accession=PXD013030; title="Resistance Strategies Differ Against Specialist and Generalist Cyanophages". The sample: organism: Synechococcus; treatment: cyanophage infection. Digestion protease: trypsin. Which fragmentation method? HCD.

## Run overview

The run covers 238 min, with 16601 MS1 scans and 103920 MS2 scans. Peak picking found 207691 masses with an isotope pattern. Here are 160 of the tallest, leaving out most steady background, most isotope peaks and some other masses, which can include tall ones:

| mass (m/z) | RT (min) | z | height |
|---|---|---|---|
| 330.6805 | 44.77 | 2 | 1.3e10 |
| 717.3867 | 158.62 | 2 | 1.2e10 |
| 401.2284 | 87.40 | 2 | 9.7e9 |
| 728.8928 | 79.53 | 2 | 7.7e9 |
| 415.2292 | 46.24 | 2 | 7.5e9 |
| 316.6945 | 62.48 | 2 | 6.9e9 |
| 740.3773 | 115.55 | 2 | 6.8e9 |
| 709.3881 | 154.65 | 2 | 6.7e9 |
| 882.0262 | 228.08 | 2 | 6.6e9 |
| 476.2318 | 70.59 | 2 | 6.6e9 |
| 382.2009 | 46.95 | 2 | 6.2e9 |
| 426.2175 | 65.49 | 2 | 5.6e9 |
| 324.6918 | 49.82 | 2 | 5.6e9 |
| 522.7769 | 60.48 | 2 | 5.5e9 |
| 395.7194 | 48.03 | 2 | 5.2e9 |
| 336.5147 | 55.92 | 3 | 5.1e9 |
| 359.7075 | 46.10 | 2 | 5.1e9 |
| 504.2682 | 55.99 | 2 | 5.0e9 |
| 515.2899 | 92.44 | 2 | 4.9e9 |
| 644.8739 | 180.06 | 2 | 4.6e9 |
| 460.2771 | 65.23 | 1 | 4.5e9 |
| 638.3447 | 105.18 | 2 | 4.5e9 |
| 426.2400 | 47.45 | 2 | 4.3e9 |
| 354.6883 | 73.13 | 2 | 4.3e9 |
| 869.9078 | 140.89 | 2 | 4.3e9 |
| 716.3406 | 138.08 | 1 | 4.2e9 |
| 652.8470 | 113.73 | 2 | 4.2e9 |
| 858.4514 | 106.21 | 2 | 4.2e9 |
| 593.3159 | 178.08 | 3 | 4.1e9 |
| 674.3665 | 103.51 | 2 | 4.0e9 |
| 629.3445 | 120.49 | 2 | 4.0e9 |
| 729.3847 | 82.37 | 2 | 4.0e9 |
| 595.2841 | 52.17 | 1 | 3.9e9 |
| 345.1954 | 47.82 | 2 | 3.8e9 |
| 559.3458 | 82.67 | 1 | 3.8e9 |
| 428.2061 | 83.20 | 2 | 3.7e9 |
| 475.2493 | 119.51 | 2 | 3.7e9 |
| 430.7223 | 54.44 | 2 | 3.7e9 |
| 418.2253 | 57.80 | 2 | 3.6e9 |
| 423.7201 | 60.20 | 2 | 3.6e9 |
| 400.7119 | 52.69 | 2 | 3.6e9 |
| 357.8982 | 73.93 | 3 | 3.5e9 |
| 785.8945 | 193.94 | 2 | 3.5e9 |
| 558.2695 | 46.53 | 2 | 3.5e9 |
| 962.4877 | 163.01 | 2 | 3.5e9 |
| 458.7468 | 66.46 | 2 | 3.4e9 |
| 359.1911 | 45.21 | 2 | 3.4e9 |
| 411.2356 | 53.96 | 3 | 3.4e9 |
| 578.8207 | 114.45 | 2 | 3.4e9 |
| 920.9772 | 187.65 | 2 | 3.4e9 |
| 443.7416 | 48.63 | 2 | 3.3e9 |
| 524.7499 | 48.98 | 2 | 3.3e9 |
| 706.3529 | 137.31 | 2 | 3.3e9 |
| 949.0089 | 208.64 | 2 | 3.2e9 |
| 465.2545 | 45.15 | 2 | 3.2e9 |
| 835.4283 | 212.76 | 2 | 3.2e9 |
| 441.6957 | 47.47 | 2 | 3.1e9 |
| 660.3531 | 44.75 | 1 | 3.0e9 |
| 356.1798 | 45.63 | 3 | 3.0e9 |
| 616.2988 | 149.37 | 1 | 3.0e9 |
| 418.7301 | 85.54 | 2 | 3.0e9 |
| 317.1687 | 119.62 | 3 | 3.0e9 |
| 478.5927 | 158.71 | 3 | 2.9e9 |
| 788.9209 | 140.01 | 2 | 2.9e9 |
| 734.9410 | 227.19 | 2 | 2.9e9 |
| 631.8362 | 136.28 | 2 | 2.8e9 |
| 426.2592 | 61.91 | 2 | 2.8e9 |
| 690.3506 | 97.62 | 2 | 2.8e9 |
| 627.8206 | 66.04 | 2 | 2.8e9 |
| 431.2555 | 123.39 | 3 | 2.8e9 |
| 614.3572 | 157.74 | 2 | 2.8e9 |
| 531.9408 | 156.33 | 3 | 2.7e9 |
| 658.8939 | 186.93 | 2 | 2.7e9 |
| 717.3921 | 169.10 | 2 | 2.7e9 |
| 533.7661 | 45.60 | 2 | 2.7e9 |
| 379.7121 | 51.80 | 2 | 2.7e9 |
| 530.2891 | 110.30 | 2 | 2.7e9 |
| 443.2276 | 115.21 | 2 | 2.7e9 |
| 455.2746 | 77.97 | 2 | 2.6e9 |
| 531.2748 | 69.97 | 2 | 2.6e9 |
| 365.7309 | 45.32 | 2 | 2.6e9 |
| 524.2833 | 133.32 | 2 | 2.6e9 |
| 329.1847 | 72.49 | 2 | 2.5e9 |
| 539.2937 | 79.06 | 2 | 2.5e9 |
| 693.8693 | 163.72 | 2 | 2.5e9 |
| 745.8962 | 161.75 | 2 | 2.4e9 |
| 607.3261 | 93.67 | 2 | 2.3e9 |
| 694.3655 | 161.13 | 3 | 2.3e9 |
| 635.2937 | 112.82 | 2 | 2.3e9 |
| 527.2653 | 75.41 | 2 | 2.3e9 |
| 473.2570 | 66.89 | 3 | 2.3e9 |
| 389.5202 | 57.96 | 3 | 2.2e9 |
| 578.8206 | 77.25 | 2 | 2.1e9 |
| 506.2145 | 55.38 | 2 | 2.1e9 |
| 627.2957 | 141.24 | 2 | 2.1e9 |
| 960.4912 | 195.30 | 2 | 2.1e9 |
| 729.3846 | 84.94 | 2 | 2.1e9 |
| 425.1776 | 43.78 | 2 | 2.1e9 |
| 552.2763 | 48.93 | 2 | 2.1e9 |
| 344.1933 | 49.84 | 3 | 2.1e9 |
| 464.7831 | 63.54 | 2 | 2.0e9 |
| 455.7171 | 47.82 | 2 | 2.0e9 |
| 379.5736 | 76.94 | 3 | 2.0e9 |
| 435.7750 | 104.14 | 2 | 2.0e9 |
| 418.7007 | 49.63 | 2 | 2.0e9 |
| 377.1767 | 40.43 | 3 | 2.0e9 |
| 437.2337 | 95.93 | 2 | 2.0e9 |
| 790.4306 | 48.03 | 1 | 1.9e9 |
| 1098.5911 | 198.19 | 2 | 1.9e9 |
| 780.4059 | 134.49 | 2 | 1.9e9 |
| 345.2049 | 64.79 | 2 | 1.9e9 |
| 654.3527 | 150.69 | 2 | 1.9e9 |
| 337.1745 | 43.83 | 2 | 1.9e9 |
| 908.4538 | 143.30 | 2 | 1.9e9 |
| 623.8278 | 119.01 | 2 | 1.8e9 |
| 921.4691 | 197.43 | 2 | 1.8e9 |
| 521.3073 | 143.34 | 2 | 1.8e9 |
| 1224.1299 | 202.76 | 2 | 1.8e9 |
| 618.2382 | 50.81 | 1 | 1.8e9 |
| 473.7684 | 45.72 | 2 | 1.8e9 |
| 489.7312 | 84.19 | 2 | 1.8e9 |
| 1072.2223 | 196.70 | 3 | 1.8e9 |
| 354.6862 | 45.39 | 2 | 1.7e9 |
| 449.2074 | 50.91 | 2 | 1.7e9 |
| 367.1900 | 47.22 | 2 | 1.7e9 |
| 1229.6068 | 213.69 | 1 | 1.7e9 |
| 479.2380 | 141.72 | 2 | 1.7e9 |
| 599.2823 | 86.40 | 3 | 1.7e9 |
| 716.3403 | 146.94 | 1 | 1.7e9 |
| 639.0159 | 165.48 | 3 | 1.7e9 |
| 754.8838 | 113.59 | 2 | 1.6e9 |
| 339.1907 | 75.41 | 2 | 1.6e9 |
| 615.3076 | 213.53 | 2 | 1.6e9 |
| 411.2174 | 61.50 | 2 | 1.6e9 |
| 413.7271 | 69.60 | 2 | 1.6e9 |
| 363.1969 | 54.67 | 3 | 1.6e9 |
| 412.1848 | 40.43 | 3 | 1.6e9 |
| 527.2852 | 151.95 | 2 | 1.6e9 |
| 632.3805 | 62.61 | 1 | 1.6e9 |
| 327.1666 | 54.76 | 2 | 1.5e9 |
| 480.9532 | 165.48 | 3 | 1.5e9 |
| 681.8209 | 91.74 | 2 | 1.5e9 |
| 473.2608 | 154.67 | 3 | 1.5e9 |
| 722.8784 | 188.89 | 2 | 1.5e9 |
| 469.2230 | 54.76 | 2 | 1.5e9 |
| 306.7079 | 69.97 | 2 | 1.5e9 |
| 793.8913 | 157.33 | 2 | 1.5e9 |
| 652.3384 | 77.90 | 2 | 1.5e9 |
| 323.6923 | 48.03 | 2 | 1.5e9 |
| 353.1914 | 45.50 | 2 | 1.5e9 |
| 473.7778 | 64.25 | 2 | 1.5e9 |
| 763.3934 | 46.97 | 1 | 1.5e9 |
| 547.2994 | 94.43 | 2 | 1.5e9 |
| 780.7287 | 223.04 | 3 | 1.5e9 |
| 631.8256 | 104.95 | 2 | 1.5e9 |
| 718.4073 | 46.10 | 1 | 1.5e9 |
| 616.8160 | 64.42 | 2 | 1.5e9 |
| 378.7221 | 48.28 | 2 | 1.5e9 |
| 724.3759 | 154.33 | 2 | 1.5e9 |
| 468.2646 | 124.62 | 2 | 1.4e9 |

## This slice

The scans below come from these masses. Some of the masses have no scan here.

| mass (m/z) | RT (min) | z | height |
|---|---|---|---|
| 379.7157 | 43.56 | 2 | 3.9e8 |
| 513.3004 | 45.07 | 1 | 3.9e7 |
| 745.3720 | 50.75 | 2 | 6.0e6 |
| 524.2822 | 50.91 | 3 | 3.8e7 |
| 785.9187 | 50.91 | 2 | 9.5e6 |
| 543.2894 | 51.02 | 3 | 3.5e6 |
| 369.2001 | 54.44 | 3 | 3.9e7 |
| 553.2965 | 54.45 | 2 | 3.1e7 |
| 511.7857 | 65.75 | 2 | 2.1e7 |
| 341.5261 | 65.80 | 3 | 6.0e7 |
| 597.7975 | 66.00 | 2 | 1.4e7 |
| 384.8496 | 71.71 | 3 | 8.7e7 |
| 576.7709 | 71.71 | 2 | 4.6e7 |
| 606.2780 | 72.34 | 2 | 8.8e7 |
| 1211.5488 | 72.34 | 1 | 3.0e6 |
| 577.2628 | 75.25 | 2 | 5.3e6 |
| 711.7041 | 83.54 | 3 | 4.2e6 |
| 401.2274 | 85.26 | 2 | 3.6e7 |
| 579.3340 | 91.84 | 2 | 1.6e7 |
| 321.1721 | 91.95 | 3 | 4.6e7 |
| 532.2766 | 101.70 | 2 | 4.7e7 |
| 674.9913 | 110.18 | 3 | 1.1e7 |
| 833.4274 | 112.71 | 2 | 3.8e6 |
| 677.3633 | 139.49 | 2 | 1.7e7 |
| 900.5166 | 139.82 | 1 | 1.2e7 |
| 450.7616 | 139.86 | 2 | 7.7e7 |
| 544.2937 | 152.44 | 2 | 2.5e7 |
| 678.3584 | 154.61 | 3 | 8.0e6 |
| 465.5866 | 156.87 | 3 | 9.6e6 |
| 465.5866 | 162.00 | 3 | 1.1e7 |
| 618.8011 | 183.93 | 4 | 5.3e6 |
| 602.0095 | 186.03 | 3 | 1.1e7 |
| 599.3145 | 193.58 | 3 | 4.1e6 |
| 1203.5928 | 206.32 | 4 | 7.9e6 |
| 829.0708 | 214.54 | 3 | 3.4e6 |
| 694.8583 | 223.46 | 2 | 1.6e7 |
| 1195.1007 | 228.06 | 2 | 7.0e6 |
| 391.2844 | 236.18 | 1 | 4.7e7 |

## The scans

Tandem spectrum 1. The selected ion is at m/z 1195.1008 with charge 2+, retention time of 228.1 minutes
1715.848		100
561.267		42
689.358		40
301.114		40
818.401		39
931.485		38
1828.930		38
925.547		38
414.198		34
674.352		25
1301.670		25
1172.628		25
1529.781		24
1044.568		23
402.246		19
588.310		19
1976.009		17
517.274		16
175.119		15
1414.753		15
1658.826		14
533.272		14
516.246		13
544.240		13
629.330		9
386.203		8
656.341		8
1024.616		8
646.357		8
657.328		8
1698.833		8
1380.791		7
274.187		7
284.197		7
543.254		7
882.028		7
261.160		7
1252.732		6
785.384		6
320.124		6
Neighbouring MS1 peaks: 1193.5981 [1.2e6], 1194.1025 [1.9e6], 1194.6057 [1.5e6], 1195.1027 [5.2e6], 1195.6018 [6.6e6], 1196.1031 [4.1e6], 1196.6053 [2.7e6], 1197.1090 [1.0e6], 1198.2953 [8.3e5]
Peak assignments:
- y1, 175.119
- y2, 274.187
- y3, 402.246
- y4, 517.274
- y5, 588.310
- y6, 689.358
- y7, 818.401
- y8, 931.485
- y9, 1044.568
- y10, 1172.628
- y11, 1301.670
- y12, 1414.753
- y13, 1529.781
- y14, 1658.826
- y15, 1715.848
- y16, 1828.930
- y17, 1976.009
- b3, 301.114
- b4, 414.198
- b5, 561.267
- b6, 674.352
- y15-NH3, 1698.833
- b5-H2O, 543.254
- b5-NH3, 544.240
- b6-H2O, 656.341
- b6-NH3, 657.328
- a4, 386.203
- a5, 533.272
- a6, 646.357
- internal LF, 261.160
What it could be:
1. GDQLFIGEDLEQLLETADQVR - secure, 99%

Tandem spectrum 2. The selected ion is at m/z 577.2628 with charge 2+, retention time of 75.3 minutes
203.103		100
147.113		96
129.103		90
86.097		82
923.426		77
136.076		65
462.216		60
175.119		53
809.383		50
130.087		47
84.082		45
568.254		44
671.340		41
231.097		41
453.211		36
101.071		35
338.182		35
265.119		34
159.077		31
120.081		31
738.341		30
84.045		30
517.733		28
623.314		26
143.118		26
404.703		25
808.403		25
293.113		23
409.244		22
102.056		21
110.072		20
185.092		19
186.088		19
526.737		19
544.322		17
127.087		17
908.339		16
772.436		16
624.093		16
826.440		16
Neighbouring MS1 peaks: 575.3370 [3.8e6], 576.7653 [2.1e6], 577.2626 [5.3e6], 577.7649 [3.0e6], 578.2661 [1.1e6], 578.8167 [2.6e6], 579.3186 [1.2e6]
Peak assignments:
- y1, 147.113
- y3, 409.244
- y5, 671.340
- y6, 808.403
- y6++, 404.703
- y7, 923.426
- y7++, 462.216
- y8++, 526.737
- b2, 231.097
- b7, 908.339
- y1-H2O, 129.103
- y1-NH3, 130.087
- y7-H2O++, 453.211
- y8-H2O++, 517.733
- a2, 203.103
- prec-H2O++, 568.254
- imm E-H2O, 84.045
- imm K-NH3, 84.082
- imm E, 102.056
- imm H, 110.072
- imm F, 120.081
- imm Y, 136.076
What it could be:
1. TEN(+0.98)HFDYVK - secure, 99%

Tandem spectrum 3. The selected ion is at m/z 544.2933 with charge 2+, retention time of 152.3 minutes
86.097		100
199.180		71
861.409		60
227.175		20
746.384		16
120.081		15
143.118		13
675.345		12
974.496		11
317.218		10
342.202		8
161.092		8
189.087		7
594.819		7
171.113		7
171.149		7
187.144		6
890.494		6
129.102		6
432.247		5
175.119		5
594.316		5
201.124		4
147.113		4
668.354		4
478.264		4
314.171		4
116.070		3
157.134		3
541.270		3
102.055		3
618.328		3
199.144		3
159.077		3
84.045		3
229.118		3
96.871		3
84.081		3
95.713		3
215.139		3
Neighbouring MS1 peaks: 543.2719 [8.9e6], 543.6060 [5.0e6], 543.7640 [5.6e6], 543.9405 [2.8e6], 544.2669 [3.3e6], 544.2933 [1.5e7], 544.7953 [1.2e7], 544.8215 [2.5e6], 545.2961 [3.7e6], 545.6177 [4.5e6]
Peak assignments:
- y1, 147.113
- y3, 317.218
- y4, 432.247
- y5, 618.328
- y6, 675.345
- y7, 746.384
- y8, 861.409
- y9, 974.496
- b2, 227.175
- b3, 342.202
- y1-H2O, 129.102
- a2, 199.180
- internal GL-CO, 143.118
- internal GL, 171.113
- internal LD-CO, 201.124
- internal LD, 229.118
- imm K-NH3, 84.081
- imm L/I, 86.097
What it could be:
1. LLDAGWDGLK - secure, 99%

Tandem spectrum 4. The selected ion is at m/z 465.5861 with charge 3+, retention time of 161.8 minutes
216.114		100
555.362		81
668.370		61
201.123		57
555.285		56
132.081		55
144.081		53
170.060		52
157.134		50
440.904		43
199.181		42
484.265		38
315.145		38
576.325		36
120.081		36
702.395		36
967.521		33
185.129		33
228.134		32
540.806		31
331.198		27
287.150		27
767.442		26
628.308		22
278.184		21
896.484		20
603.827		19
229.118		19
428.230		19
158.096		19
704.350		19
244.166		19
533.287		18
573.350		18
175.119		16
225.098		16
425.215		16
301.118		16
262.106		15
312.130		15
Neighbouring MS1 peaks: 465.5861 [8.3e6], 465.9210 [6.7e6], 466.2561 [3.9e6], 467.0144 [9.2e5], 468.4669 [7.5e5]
Peak assignments:
- y2, 244.166
- y3, 331.198
- y5, 555.285
- y6, 668.370
- y7, 767.442
- y8, 896.484
- y9, 967.521
- y9++, 484.265
- y10++, 540.806
- y11++, 576.325
- b2, 315.145
- b3, 428.230
- b5, 628.308
- a1, 216.114
- a2, 287.150
- internal AI-CO, 157.134
- internal AI, 185.129
- internal LS, 201.123
- internal SH, 225.098
- internal EV, 229.118
- internal SHS, 312.130
- internal LSHS, 425.215
What it could be:
1. (+57.02)-WAIAEVLSHSPK - probable, 85%

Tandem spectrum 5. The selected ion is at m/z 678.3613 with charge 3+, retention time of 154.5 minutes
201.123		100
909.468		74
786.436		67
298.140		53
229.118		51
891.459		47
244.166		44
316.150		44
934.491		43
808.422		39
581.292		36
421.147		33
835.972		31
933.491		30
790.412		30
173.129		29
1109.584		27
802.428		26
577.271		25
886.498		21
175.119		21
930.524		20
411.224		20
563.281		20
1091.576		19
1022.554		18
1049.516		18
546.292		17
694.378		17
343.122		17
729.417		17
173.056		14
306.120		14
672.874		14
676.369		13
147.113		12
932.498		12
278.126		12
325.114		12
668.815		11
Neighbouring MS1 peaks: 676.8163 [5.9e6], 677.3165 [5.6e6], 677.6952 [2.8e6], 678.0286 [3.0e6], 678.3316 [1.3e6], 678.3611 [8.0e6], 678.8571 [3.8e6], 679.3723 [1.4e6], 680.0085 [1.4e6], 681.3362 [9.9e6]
Peak assignments:
- y1, 147.113
- y2, 244.166
- y8, 802.428
- y9, 930.524
- y13++, 672.874
- y14++, 729.417
- y15++, 786.436
- y16++, 835.972
- y17++, 886.498
- b2, 173.056
- b4-H2O, 343.122
- internal LDS-H2O, 298.140
- internal LDS, 316.150
What it could be:
1. DGSTVNLDSLVKDGVVTSPK as its M+2 isotope - secure, 99%

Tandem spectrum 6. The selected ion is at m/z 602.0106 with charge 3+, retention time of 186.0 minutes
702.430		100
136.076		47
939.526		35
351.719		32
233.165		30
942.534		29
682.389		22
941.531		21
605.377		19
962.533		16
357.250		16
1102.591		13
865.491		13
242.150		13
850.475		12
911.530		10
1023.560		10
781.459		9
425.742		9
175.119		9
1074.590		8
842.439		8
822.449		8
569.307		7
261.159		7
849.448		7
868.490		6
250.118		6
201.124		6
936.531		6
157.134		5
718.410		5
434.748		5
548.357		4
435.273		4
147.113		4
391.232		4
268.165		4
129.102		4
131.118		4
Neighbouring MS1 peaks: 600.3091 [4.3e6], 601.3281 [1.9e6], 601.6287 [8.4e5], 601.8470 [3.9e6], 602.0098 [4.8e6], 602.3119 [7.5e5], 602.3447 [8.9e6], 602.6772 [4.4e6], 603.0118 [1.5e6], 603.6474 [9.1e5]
Peak assignments:
- y1, 175.119
- y3, 435.273
- y4, 548.357
- y5, 605.377
- y6, 702.430
- y6++, 351.719
- y7, 865.491
- y8, 936.531
- y9, 1023.560
- b5, 569.307
- b6, 682.389
- b7, 781.459
- b7++, 391.232
- b8, 868.490
- b8++, 434.748
- b9, 939.526
- b10, 1102.591
- b8-H2O, 850.475
- b8-H2O++, 425.742
- a9, 911.530
- a10, 1074.590
- internal LF-CO, 233.165
- internal LF, 261.159
- internal PGL, 268.165
- imm Y, 136.076
What it could be:
1. TDRPVLVSAYPGLLFR - secure, 99%

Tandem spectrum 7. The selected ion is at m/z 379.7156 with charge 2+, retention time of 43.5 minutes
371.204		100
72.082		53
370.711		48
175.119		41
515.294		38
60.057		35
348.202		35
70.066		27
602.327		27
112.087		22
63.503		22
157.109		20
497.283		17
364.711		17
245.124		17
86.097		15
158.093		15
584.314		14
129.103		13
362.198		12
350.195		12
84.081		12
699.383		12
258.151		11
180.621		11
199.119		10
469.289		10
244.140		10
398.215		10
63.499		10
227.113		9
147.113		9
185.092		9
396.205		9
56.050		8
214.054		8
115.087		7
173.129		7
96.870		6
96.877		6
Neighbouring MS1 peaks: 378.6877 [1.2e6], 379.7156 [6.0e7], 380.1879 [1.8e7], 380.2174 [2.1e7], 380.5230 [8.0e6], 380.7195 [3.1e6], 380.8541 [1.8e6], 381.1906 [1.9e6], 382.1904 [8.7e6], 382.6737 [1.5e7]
Peak assignments:
- y1, 175.119
- y5, 515.294
- y5++, 258.151
- y6, 602.327
- b2, 244.140
- b4, 398.215
- b5, 497.283
- b6, 584.314
- y1-H2O, 157.109
- y1-NH3, 158.093
- y2-NH3, 245.124
- b2-NH3, 227.113
- a5, 469.289
- prec-H2O++, 370.711
- prec-NH3++, 371.204
- internal SP, 185.092
- imm P, 70.066
- imm V, 72.082
- imm R-NH3, 112.087
What it could be:
1. RSPGVSR - probable, 90%

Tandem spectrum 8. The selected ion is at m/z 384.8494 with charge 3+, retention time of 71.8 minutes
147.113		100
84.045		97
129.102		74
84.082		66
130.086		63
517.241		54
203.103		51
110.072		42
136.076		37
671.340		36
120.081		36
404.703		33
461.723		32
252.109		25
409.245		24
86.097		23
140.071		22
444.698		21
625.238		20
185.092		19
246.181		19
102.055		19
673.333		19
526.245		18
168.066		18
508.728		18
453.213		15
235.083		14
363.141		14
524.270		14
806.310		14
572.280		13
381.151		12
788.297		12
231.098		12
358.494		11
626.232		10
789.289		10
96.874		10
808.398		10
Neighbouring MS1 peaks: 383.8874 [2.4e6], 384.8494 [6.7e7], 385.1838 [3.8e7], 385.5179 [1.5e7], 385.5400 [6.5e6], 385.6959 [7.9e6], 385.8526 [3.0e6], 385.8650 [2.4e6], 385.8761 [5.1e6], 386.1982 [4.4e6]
Against scan 2, the neutral mass is about 0.98 Da lighter. Shared peaks include that scan's b2, y1, y3, y5, y6 and y6++. Moved by the same mass, divided by the ion's charge: scan 2's y7++ to 461.723, y8++ to 526.245.
Peak assignments:
- y1, 147.113
- y2, 246.181
- y3, 409.245
- y4, 524.270
- y5, 671.340
- y6, 808.398
- y6++, 404.703
- y7++, 461.723
- y8++, 526.245
- b2, 231.098
- y1-H2O, 129.102
- y1-NH3, 130.086
- y7-NH3++, 453.213
- y8-H2O++, 517.241
- a2, 203.103
- internal NH, 252.109
- internal ENH-H2O, 363.141
- internal ENH, 381.151
- imm E-H2O, 84.045
- imm K-NH3, 84.082
- imm E, 102.055
- imm H, 110.072
- imm F, 120.081
- imm Y, 136.076
What it could be:
1. TENHFDYVK - secure, 99%

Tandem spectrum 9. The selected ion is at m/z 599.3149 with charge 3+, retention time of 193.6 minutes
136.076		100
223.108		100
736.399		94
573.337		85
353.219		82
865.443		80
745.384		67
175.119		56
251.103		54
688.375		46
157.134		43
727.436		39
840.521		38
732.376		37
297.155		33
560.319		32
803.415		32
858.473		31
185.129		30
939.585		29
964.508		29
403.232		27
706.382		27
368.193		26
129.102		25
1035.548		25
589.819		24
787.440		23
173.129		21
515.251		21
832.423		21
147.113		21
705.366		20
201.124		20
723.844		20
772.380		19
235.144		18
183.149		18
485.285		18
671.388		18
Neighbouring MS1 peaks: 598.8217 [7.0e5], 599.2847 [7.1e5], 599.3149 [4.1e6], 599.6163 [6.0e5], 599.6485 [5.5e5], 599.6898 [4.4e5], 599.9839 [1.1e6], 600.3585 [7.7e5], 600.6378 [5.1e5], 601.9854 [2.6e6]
Peak assignments:
- y1, 175.119
- y3, 403.232
- y5, 573.337
- y6, 736.399
- y7, 865.443
- y8, 964.508
- y9, 1035.548
- b2, 251.103
- b8, 832.423
- a2, 223.108
- internal PAQ, 297.155
- internal PAQA, 368.193
- imm Y, 136.076
What it could be:
1. SYLTPAQAVEYGLIDR - secure, 99%

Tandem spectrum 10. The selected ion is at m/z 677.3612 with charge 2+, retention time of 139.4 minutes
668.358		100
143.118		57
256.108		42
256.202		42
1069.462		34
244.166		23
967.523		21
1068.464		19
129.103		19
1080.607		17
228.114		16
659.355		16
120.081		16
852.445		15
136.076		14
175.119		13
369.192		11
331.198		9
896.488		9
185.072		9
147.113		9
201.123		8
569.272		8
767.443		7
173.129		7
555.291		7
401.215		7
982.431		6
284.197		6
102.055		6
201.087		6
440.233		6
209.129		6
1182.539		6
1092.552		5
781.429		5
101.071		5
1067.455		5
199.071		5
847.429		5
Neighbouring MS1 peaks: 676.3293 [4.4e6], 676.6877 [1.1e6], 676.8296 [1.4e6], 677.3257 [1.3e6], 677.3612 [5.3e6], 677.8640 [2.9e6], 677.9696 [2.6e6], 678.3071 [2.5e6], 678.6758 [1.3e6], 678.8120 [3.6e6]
Against scan 4, the neutral mass is about 41.03 Da lighter. Recurring here: that scan's y2, y3, y5, y7, y8 and y9.
Peak assignments:
- y1, 147.113
- y2, 244.166
- y3, 331.198
- y5, 555.291
- y7, 767.443
- y8, 896.488
- y9, 967.523
- y10, 1080.607
- y1-H2O, 129.103
- b2-H2O, 256.108
- b3-H2O, 369.192
- b4-H2O, 440.233
- b5-H2O, 569.272
- b7-H2O, 781.429
- b10-H2O, 1092.552
- prec-H2O++, 668.358
- internal LS-CO, 173.129
- internal AE, 201.087
- internal LS, 201.123
- imm E, 102.055
What it could be:
1. W(+15.99)AIAEVLSHSPK - favoured, 75%

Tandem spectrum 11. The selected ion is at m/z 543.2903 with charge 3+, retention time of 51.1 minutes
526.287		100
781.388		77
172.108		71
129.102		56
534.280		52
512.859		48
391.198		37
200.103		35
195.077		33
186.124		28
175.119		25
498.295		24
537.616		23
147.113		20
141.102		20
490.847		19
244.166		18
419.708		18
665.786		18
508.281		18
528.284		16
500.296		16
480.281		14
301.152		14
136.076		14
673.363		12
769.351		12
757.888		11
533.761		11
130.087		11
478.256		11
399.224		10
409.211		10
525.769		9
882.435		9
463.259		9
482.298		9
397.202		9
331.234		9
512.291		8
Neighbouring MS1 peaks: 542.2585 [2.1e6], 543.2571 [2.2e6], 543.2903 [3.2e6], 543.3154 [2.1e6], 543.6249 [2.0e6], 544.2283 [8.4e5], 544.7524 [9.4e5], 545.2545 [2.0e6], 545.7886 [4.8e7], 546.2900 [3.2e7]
Peak assignments: nothing assigned
What it could be: no confident match

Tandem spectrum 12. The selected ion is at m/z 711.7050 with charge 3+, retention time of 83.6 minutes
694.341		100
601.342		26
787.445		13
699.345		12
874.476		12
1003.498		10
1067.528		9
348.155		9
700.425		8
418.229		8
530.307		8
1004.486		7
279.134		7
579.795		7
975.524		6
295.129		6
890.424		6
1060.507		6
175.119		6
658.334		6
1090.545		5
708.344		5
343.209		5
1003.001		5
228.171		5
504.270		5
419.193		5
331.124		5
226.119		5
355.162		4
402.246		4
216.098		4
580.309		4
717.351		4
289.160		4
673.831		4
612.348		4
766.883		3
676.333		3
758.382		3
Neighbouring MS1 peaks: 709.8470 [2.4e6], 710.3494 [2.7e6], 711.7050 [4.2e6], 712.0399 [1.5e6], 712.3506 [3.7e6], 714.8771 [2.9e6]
Peak assignments:
- y1, 175.119
- y2, 289.160
- y3, 402.246
- y4, 530.307
- y5, 601.342
- y7, 787.445
- y8, 874.476
- y9, 975.524
- y10, 1090.545
- y19++, 1003.001
- b11++, 579.795
- b13++, 673.831
- b14++, 717.351
- b15++, 766.883
- b14-H2O++, 708.344
- b15-NH3++, 758.382
- y19++ 13C, 1003.498
What it could be:
1. KPGKPM(+15.99)LSSTDTSSVAQLNR - secure, 99%

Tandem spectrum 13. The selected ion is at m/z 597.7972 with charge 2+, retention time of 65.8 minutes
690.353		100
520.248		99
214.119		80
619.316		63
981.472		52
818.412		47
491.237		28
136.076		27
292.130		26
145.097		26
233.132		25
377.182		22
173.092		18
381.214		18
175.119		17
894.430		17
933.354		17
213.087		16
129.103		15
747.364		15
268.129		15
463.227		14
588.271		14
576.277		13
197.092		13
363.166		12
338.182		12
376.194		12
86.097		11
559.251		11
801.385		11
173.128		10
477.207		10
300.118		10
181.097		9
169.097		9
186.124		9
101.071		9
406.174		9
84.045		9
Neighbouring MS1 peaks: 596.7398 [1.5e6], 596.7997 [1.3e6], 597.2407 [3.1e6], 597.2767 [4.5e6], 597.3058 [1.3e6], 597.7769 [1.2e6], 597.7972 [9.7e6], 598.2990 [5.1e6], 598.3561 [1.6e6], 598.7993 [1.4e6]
Peak assignments:
- y1, 175.119
- y4, 376.194
- y5, 463.227
- y6, 520.248
- y7, 619.316
- y8, 690.353
- y9, 818.412
- y10, 981.472
- y10++, 491.237
- b2, 214.119
- b3, 377.182
- b5, 576.277
- b2-NH3, 197.092
- b5-NH3, 559.251
- b8-H2O, 801.385
- a2, 186.124
- internal YQ, 292.130
- internal YQA, 363.166
- internal NYQ, 406.174
- internal NYQA, 477.207
- imm Q-NH3, 84.045
- imm Q, 101.071
- imm Y, 136.076
What it could be:
1. VNYQAVGSGSGR - secure, 99%

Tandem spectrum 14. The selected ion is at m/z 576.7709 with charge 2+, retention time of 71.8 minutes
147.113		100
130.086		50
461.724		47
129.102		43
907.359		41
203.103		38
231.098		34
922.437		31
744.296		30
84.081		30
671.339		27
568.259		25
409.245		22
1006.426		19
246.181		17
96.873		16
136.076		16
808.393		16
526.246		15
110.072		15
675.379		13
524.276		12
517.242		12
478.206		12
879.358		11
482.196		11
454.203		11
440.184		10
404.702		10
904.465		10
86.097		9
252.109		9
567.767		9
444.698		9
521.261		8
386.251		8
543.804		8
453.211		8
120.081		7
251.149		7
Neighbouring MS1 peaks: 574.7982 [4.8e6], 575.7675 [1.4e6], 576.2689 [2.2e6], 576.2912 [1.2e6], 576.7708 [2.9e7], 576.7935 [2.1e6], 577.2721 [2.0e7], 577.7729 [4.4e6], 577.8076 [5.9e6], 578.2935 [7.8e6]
Same neutral mass as scan 8, at another charge and at about the same time. The peaks in common include that scan's y2, y3, y4, y5, y6, y6++, y7++ and y8++.
Peak assignments:
- y1, 147.113
- y2, 246.181
- y3, 409.245
- y4, 524.276
- y5, 671.339
- y6, 808.393
- y6++, 404.702
- y7, 922.437
- y7++, 461.724
- y8++, 526.246
- b2, 231.098
- b4, 482.196
- b6, 744.296
- b7, 907.359
- b8, 1006.426
- y1-H2O, 129.102
- y1-NH3, 130.086
- y7-NH3++, 453.211
- y8-H2O++, 517.242
- a2, 203.103
- a4, 454.203
- a7, 879.358
- prec-H2O++, 567.767
- prec-NH3++, 568.259
- internal NH, 252.109
- imm K-NH3, 84.081
- imm H, 110.072
- imm F, 120.081
- imm Y, 136.076
What it could be:
1. TENHFDYVK - secure, 99%

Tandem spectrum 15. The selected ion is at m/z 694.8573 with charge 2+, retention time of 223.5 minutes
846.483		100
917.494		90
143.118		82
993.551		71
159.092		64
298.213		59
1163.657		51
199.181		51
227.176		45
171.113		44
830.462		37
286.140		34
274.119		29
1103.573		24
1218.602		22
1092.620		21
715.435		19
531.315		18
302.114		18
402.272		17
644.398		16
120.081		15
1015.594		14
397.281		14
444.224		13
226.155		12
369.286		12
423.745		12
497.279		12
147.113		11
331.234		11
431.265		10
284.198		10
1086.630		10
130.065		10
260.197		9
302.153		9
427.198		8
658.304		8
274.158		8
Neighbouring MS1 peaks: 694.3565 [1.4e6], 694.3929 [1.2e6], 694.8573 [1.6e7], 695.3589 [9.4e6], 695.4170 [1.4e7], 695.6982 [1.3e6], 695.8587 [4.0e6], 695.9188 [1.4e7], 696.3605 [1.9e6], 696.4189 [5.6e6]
Peak assignments:
- y1, 147.113
- y2, 260.197
- y3, 331.234
- y4, 402.272
- y5, 531.315
- y6, 644.398
- y7, 715.435
- y8, 830.462
- y9, 917.494
- y10, 1103.573
- y11, 1218.602
- b2, 171.113
- b3, 286.140
- a2, 143.118
- internal WS, 274.119
- internal DW, 302.114
- imm W, 159.092
What it could be:
1. GLDWSDAIEAALK - secure, 99%
Likely also present: IIAVFPTLVFGGR, charge 2, m/z 695.42; its peaks: b2 227.176, b3 298.213, b4 397.281, y8 846.483, y9 993.551, y10 1092.620, y11 1163.657

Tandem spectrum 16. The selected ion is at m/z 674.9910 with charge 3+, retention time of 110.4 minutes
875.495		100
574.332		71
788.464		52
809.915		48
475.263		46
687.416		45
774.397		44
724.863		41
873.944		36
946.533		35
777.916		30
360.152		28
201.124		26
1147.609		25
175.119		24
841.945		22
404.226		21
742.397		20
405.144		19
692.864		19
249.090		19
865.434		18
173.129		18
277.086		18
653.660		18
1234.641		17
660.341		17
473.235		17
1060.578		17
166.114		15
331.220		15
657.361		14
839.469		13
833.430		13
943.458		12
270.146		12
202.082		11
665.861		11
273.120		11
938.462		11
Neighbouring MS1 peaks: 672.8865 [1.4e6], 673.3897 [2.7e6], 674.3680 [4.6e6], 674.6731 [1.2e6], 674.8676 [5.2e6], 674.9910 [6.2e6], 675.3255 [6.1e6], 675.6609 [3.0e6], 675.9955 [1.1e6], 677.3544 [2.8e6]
Peak assignments:
- y1, 175.119
- y2, 331.220
- y2++, 166.114
- y11++, 660.341
- y12++, 724.863
- y13++, 774.397
- y14++, 809.915
- y15++, 873.944
- y16++, 938.462
- b2, 277.086
- b3, 405.144
- y12-CH4SO++, 692.864
- y13-CH4SO++, 742.397
- y14-CH4SO++, 777.916
- y15-CH4SO++, 841.945
- y15-NH3++, 865.434
- a2, 249.090
- prec-CH4SO+++, 653.660
What it could be:
1. M(+15.99)EQAVELM(+15.99)QETLAADRR - secure, 99%
Likely also present: ISSNASTIVASAAR, charge 2, m/z 674.37; its peaks: b2 201.124, y4 404.226, b5 473.235, y5 475.263, y6 574.332, y7 687.416, y8 788.464, y9 875.495, y10 946.533, y11 1060.578, y12 1147.609, y13 1234.641

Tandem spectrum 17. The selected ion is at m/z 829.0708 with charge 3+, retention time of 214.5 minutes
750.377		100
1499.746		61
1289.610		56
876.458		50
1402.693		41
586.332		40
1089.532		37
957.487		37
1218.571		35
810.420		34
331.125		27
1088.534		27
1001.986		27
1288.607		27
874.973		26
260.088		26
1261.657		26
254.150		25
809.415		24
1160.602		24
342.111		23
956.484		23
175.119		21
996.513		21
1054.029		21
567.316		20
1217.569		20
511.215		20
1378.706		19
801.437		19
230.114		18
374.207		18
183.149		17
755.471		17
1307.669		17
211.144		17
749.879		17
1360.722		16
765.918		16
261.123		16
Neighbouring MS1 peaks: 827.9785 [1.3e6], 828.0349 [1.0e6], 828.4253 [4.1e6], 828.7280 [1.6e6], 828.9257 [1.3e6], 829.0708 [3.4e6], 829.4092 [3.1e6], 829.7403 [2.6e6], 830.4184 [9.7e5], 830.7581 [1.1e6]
Peak assignments:
- y1, 175.119
- y5, 586.332
- y11, 1261.657
- y12, 1360.722
- y14++, 765.918
- y15++, 801.437
- y16++, 874.973
- y19++, 996.513
- y20++, 1054.029
What it could be:
1. ETM(+15.99)DGGEFAAVVAEFTQVPAKDR as its M+1 isotope - probable, 90%

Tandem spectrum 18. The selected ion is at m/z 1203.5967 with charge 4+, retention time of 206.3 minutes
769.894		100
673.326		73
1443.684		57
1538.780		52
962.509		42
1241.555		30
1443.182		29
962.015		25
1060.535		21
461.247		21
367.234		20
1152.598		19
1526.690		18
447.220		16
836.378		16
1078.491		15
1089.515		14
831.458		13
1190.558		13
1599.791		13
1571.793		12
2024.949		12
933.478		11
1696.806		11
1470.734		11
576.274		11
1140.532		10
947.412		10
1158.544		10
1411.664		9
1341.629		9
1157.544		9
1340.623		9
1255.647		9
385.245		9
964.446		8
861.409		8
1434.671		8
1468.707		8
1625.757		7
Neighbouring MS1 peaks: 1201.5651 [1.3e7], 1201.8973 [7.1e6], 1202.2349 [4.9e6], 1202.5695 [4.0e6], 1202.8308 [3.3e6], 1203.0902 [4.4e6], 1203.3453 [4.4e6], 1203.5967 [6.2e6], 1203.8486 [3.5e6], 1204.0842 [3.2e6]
Peak assignments: nothing assigned
What it could be: no reliable match

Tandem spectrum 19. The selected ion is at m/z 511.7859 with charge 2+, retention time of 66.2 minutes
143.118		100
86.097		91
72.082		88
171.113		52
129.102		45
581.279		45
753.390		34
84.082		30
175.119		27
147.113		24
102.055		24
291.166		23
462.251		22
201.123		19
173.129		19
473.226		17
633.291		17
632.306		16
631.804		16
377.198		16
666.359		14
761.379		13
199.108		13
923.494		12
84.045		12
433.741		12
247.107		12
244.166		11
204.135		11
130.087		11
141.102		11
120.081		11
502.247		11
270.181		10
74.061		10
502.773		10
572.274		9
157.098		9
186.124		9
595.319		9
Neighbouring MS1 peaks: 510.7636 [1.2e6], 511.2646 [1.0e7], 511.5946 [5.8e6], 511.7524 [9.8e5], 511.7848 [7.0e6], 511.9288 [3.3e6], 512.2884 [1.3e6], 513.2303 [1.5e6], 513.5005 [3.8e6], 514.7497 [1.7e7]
Peak assignments:
- y1, 175.119
- y4, 595.319
- y5, 666.359
- y6, 753.390
- y6++, 377.198
- y7++, 433.741
- y8, 923.494
- y8++, 462.251
- b2, 157.098
- b3, 270.181
- a2, 129.102
- internal GL-CO, 143.118
- internal GL, 171.113
- internal LS-CO, 173.129
- internal LS, 201.123
- imm V, 72.082
- imm E-H2O, 84.045
- imm K-NH3, 84.082
- imm L/I, 86.097
- imm E, 102.055
What it could be:
1. VGLSAEYKR - secure, 99%

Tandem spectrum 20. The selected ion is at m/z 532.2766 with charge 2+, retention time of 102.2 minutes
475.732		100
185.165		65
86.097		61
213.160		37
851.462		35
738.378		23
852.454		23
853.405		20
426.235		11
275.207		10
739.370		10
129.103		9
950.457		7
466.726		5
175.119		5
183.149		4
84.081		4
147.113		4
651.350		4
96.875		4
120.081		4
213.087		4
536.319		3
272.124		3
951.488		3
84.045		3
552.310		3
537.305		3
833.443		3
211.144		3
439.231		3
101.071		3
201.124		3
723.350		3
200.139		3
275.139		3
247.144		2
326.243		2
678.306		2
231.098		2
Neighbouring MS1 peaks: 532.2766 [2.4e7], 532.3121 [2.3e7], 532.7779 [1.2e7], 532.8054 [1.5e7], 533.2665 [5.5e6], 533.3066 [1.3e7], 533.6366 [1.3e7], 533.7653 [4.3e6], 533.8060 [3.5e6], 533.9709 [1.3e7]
Peak assignments:
- y1, 175.119
- y3, 439.231
- y4, 552.310
- y6, 738.378
- y7, 853.405
- y8, 950.457
- y8++, 475.732
- b2, 211.144
- y8-H2O++, 466.726
- a2, 183.149
- internal PN(+0.98), 213.087
- imm E-H2O, 84.045
- imm L/I, 86.097
What it could be:
1. IPN(+0.98)GELYTR - secure, 99%

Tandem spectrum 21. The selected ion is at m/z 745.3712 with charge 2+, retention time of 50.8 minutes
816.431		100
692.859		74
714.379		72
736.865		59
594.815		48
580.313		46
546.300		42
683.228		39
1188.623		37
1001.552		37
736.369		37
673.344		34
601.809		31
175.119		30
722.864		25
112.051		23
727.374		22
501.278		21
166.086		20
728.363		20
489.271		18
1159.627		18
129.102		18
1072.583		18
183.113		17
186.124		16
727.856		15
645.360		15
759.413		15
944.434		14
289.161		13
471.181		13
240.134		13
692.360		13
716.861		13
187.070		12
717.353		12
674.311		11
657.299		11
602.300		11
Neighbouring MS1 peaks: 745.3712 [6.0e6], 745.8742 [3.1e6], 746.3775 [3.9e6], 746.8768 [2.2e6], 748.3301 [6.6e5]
Peak assignments:
- y1, 175.119
- y2, 289.161
- y5, 546.300
- y6, 645.360
- y7, 759.413
- y8, 816.431
- y9, 1001.552
- y9++, 501.278
- y10, 1072.583
- y11, 1159.627
- y11++, 580.313
- y13++, 673.344
- y14++, 716.861
- b7, 674.311
- b10, 944.434
- b6-H2O, 471.181
- prec-H2O++, 736.369
- prec-NH3++, 736.865
- internal GE, 187.070
What it could be:
1. GSGESAK(+57.02)GNVGSINR - probable, 90%

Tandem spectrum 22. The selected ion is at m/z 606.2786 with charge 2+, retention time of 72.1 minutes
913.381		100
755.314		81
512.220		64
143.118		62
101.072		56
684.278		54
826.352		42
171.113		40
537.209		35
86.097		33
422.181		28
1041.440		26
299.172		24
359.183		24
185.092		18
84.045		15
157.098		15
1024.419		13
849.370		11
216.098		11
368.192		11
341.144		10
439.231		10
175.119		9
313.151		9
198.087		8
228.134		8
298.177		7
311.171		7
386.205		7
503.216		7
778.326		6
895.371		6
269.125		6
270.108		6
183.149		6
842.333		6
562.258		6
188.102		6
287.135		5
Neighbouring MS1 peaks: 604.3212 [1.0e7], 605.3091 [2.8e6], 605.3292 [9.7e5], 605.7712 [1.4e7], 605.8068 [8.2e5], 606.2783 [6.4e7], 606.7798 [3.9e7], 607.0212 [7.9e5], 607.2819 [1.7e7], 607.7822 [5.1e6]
Peak assignments:
- y1, 175.119
- y3, 422.181
- y4, 537.209
- y5, 684.278
- y6, 755.314
- y7, 826.352
- y8, 913.381
- y9, 1041.440
- b2, 171.113
- b3, 299.172
- b4, 386.205
- y8-H2O, 895.371
- y9-NH3, 1024.419
- y9-H2O++, 512.220
- b4-H2O, 368.192
- b5-H2O, 439.231
- a2, 143.118
- internal QS-CO, 188.102
- internal QS-H2O, 198.087
- internal QS, 216.098
- internal VQ, 228.134
- internal QSA-H2O, 269.125
- internal QSA, 287.135
- imm Q-NH3, 84.045
- imm Q, 101.072
What it could be:
1. AVQSAAFDC(+57.02)SR - secure, 99%

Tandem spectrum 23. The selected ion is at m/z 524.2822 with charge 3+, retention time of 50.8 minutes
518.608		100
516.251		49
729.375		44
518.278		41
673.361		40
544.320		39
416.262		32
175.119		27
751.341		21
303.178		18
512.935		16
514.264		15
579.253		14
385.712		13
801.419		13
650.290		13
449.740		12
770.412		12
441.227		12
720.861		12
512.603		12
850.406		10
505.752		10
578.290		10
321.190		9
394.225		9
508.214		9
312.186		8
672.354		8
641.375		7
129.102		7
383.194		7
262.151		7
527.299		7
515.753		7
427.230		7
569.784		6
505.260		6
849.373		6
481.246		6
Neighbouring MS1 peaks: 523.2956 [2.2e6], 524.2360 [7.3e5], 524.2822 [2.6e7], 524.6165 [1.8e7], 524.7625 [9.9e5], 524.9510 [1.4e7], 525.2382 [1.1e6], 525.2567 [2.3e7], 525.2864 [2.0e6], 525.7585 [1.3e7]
Peak assignments:
- y1, 175.119
- y2, 303.178
- y3, 416.262
- y4, 544.320
- y5, 673.361
- y6, 801.419
- y10++, 672.354
- y11++, 729.375
- b5, 641.375
- b5++, 321.190
- b6, 770.412
- b6++, 385.712
- b7++, 449.740
- b8++, 514.264
- b9++, 578.290
- y4-NH3, 527.299
- y11-NH3++, 720.861
- b5-H2O++, 312.186
- b7-NH3++, 441.227
- b8-H2O++, 505.260
- b8-NH3++, 505.752
- b9-NH3++, 569.784
- prec-H2O+++, 518.278
- prec-NH3+++, 518.608
What it could be:
1. INRKEEQEQLQR - secure, 99%
Likely also present: QGITAAGSGC(+57.02)K, charge 2, m/z 525.25; its peaks: y5 508.214, y6 579.253, y7 650.290, y8 751.341

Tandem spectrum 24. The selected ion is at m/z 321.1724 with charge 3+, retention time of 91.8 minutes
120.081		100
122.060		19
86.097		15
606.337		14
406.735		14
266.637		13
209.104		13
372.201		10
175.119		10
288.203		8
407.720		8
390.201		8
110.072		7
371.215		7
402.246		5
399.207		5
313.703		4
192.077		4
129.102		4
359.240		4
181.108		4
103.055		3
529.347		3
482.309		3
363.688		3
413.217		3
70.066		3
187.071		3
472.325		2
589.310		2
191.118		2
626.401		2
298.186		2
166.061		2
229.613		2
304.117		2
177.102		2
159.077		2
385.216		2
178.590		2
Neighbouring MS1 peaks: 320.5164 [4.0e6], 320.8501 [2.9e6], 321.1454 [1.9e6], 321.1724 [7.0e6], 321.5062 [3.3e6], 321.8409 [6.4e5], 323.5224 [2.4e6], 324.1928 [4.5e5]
Peak assignments:
- y1, 175.119
- y2, 288.203
- y3, 402.246
- y5, 606.337
- y6++, 372.201
- y7++, 407.720
- b3++, 178.590
- y3-NH3, 385.216
- y5-NH3, 589.310
- y6-NH3++, 363.688
- y7-NH3++, 399.207
- a2, 191.118
- internal AH-CO, 181.108
- internal AH, 209.104
- imm L/I, 86.097
- imm H, 110.072
- imm F, 120.081
What it could be:
1. FAHGFNIR - secure, 99%

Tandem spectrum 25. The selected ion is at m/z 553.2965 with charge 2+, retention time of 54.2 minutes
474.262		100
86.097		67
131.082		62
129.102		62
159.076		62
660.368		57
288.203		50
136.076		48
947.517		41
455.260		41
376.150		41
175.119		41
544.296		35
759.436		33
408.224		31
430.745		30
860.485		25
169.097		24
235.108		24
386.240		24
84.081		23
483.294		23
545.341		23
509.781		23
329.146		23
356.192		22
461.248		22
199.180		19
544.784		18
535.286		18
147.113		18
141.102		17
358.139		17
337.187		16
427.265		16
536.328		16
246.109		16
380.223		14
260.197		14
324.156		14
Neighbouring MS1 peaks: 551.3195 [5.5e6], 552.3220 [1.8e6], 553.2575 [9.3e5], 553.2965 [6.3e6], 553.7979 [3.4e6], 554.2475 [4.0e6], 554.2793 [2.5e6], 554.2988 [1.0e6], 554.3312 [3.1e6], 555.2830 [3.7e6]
Peak assignments:
- y1, 175.119
- y2, 288.203
- y4, 545.341
- y5, 660.368
- y6, 759.436
- y6++, 380.223
- y7, 860.485
- y7++, 430.745
- y8, 947.517
- y8++, 474.262
- y9++, 509.781
- b2, 159.076
- b3, 246.109
- b4-H2O, 329.146
- a2, 131.082
- prec-H2O++, 544.296
- prec-NH3++, 544.784
- imm K-NH3, 84.081
- imm L/I, 86.097
What it could be:
1. SASTVDKELR - secure, 99%

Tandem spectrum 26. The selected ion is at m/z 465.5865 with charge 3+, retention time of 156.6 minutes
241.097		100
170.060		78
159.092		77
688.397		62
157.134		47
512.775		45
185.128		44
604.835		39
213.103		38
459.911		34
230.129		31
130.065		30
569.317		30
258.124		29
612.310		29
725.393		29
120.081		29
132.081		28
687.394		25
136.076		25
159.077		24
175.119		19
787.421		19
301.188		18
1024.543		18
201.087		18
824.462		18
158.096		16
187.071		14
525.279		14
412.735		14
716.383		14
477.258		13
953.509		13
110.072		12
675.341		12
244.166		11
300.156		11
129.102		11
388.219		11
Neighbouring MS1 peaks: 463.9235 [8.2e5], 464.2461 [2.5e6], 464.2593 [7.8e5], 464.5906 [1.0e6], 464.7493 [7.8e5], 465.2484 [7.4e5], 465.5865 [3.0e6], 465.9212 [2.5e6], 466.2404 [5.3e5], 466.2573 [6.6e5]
Peak assignments:
- y2, 244.166
- y4, 525.279
- y5, 612.310
- y6, 725.393
- y7, 824.462
- y7++, 412.735
- y8, 953.509
- y8++, 477.258
- y9, 1024.543
- y9++, 512.775
- y10++, 569.317
- y11++, 604.835
- b2, 258.124
- y1-H2O, 129.102
- a2, 230.129
- prec-NH3+++, 459.911
- internal AEV, 300.156
- imm H, 110.072
- imm W, 159.092
What it could be:
1. WAIAEVLSH(+57.02)SPK - outside chance, 25%
2. WAIAEVLSHSPK(+57.02) - outside chance, 15%
The peaks do not settle the modification site.

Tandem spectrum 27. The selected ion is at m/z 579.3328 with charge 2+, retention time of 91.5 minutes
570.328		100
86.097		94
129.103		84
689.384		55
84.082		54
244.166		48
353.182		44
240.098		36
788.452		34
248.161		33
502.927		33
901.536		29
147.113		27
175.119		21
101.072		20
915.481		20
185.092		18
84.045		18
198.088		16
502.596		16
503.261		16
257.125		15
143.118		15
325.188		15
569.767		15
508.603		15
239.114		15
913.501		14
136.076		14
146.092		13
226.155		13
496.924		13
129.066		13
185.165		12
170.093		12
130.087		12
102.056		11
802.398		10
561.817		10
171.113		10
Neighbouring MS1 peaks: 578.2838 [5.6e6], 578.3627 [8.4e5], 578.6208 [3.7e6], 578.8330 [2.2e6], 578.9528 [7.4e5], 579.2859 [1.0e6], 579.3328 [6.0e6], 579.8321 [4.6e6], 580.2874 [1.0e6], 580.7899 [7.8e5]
Peak assignments:
- y1, 147.113
- y2, 248.161
- y6, 689.384
- y7, 788.452
- y8, 901.536
- b2, 257.125
- y1-H2O, 129.103
- y1-NH3, 130.087
- b2-H2O, 239.114
- b2-NH3, 240.098
- b3-NH3, 353.182
- a1, 101.072
- prec-H2O++, 570.328
- imm E-H2O, 84.045
- imm K-NH3, 84.082
- imm L/I, 86.097
- imm E, 102.056
What it could be:
1. QQLVEQAITK - secure, 99%

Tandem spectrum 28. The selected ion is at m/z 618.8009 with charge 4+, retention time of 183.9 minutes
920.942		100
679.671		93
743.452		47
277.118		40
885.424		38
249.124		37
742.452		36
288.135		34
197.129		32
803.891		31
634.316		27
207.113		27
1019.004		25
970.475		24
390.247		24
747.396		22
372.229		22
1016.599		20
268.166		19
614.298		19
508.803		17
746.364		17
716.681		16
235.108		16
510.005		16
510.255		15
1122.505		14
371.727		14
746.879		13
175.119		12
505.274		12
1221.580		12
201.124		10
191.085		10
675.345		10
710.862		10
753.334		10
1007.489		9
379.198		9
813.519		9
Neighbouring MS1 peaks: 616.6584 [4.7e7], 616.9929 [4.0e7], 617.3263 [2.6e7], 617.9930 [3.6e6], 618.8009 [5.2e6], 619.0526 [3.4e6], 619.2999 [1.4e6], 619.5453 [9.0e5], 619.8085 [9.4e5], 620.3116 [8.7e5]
Peak assignments:
- y3, 390.247
- y4, 505.274
- y5, 634.316
- y6, 747.396
- y8, 1007.489
- y10, 1221.580
- y12++, 710.862
- y14++, 803.891
- y15++, 885.424
- y16++, 920.942
- y16+++, 614.298
- y17++, 970.475
- y18++, 1019.004
- y18+++, 679.671
- b11, 1122.505
- b13++, 675.345
- b3-H2O, 288.135
- internal PV, 197.129
- internal SF-CO, 207.113
- internal SF, 235.108
- internal FE-CO, 249.124
- internal PVA, 268.166
- internal FE, 277.118
What it could be:
1. ASFEPVAYDAAKVDEMLEDSRK as its M+1 isotope - secure, 99%

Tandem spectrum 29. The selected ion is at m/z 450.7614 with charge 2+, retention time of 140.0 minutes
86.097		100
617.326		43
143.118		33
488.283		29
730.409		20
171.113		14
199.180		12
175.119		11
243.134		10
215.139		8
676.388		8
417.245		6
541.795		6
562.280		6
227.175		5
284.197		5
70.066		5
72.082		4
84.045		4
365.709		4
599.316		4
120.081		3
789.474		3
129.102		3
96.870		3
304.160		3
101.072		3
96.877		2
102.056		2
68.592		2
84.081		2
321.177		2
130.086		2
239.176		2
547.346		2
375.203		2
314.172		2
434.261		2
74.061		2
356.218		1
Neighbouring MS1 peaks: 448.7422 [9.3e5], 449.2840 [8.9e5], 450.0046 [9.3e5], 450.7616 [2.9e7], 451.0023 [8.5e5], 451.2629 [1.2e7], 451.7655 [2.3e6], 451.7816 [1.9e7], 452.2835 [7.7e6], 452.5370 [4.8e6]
Peak assignments:
- y1, 175.119
- y2, 304.160
- y3, 417.245
- y4, 488.283
- y5, 617.326
- y6, 730.409
- y6++, 365.709
- b2, 171.113
- b3, 284.197
- y5-H2O, 599.316
- a2, 143.118
- internal LI-CO, 199.180
- internal IE-CO, 215.139
- internal LI, 227.175
- internal IE, 243.134
- internal IEA, 314.172
- internal LIE, 356.218
- imm E-H2O, 84.045
- imm L/I, 86.097
- imm E, 102.056
What it could be:
1. GLIEALER - secure, 99%

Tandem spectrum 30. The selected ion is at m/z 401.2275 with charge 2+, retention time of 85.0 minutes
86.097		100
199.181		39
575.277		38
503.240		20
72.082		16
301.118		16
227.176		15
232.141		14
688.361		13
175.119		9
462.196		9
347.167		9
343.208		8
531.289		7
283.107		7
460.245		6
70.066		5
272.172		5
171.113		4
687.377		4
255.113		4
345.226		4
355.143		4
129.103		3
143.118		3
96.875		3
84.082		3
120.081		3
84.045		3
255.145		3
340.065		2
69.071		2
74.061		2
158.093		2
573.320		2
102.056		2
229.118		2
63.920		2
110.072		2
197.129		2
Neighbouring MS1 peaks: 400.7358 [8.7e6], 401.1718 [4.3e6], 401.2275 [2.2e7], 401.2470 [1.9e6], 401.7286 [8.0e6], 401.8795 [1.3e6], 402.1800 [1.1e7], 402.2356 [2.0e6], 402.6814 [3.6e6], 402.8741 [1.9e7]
Peak assignments:
- y1, 175.119
- y2, 232.141
- y3, 347.167
- y4, 462.196
- y5, 575.277
- y6, 688.361
- b2, 227.176
- y1-NH3, 158.093
- a2, 199.181
- internal LD, 229.118
- imm L/I, 86.097
What it could be:
1. ILLDDGR - favoured, 75%
2. LILDDGR - outside chance, 20%
These differ only by I and L, which have the same mass.

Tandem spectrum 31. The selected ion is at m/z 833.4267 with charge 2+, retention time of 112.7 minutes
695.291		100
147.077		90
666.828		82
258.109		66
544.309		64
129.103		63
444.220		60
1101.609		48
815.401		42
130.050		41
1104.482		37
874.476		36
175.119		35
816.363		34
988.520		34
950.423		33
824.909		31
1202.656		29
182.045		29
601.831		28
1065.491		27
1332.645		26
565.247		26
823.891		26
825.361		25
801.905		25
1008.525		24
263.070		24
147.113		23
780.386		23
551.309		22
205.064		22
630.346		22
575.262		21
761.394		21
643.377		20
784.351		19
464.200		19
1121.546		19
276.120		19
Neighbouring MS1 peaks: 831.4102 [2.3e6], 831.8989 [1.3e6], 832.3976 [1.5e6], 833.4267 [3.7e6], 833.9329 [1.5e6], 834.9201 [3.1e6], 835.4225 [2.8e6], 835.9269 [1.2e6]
Peak assignments: nothing assigned
What it could be: unknown

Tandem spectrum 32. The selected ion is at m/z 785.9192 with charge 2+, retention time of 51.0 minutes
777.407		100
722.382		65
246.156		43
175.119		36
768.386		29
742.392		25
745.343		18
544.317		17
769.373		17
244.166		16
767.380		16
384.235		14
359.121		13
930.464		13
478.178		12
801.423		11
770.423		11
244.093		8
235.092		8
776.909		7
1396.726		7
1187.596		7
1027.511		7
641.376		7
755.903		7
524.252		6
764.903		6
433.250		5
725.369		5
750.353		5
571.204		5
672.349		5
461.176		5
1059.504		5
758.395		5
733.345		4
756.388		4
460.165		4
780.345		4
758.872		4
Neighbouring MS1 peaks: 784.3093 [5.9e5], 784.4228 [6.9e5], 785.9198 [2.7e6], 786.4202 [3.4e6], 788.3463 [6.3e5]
The same neutral mass as scan 23, in a different charge state and at about the same time. Shared peaks include that scan's b5, b6, y1, y4, y6 and y10++.
Peak assignments:
- y1, 175.119
- y4, 544.317
- y6, 801.423
- y7, 930.464
- y8, 1059.504
- y9, 1187.596
- y10++, 672.349
- b3, 384.235
- b5, 641.376
- b6, 770.423
- b8, 1027.511
- b11, 1396.726
- prec-H2O++, 776.909
- prec-NH3++, 777.407
What it could be:
1. INRKEEQEQLQR - secure, 99%

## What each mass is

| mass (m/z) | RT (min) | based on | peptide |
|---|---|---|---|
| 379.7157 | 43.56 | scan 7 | RSPGVSR |
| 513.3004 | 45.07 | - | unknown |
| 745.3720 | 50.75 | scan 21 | GSGESAK(+57.02)GNVGSINR |
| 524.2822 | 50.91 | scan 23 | INRKEEQEQLQR |
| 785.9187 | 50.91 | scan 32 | INRKEEQEQLQR |
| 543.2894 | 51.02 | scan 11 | unknown |
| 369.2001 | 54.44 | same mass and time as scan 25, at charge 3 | SASTVDKELR |
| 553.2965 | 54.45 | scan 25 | SASTVDKELR |
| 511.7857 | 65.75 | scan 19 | VGLSAEYKR |
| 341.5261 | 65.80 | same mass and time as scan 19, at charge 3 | VGLSAEYKR |
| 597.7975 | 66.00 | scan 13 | VNYQAVGSGSGR |
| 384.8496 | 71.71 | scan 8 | TENHFDYVK |
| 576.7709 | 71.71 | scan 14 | TENHFDYVK |
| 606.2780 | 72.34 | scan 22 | AVQSAAFDC(+57.02)SR |
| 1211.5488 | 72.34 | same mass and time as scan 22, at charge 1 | AVQSAAFDC(+57.02)SR |
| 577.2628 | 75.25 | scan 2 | TEN(+0.98)HFDYVK |
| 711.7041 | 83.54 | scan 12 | KPGKPM(+15.99)LSSTDTSSVAQLNR |
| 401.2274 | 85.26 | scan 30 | ILLDDGR (I or L uncertain) |
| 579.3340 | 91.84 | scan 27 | QQLVEQAITK |
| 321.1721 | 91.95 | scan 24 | FAHGFNIR |
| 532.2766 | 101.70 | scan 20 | IPN(+0.98)GELYTR |
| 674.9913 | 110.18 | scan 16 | M(+15.99)EQAVELM(+15.99)QETLAADRR |
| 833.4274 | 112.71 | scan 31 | unknown |
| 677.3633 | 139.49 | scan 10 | W(+15.99)AIAEVLSHSPK (uncertain) |
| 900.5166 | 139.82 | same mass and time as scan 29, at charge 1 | GLIEALER |
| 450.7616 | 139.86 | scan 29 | GLIEALER |
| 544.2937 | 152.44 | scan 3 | LLDAGWDGLK |
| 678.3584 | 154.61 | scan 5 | DGSTVNLDSLVKDGVVTSPK as its M+2 isotope |
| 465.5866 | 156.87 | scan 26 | WAIAEVLSH(+57.02)SPK (only a guess) |
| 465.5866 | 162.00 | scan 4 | (+57.02)-WAIAEVLSHSPK |
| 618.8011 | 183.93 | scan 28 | ASFEPVAYDAAKVDEMLEDSRK as its M+1 isotope |
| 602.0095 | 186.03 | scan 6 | TDRPVLVSAYPGLLFR |
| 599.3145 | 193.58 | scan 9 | SYLTPAQAVEYGLIDR |
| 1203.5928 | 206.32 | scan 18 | unknown |
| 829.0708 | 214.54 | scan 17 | ETM(+15.99)DGGEFAAVVAEFTQVPAKDR as its M+1 isotope |
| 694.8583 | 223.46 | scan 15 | GLDWSDAIEAALK |
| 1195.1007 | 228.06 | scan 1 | GDQLFIGEDLEQLLETADQVR |
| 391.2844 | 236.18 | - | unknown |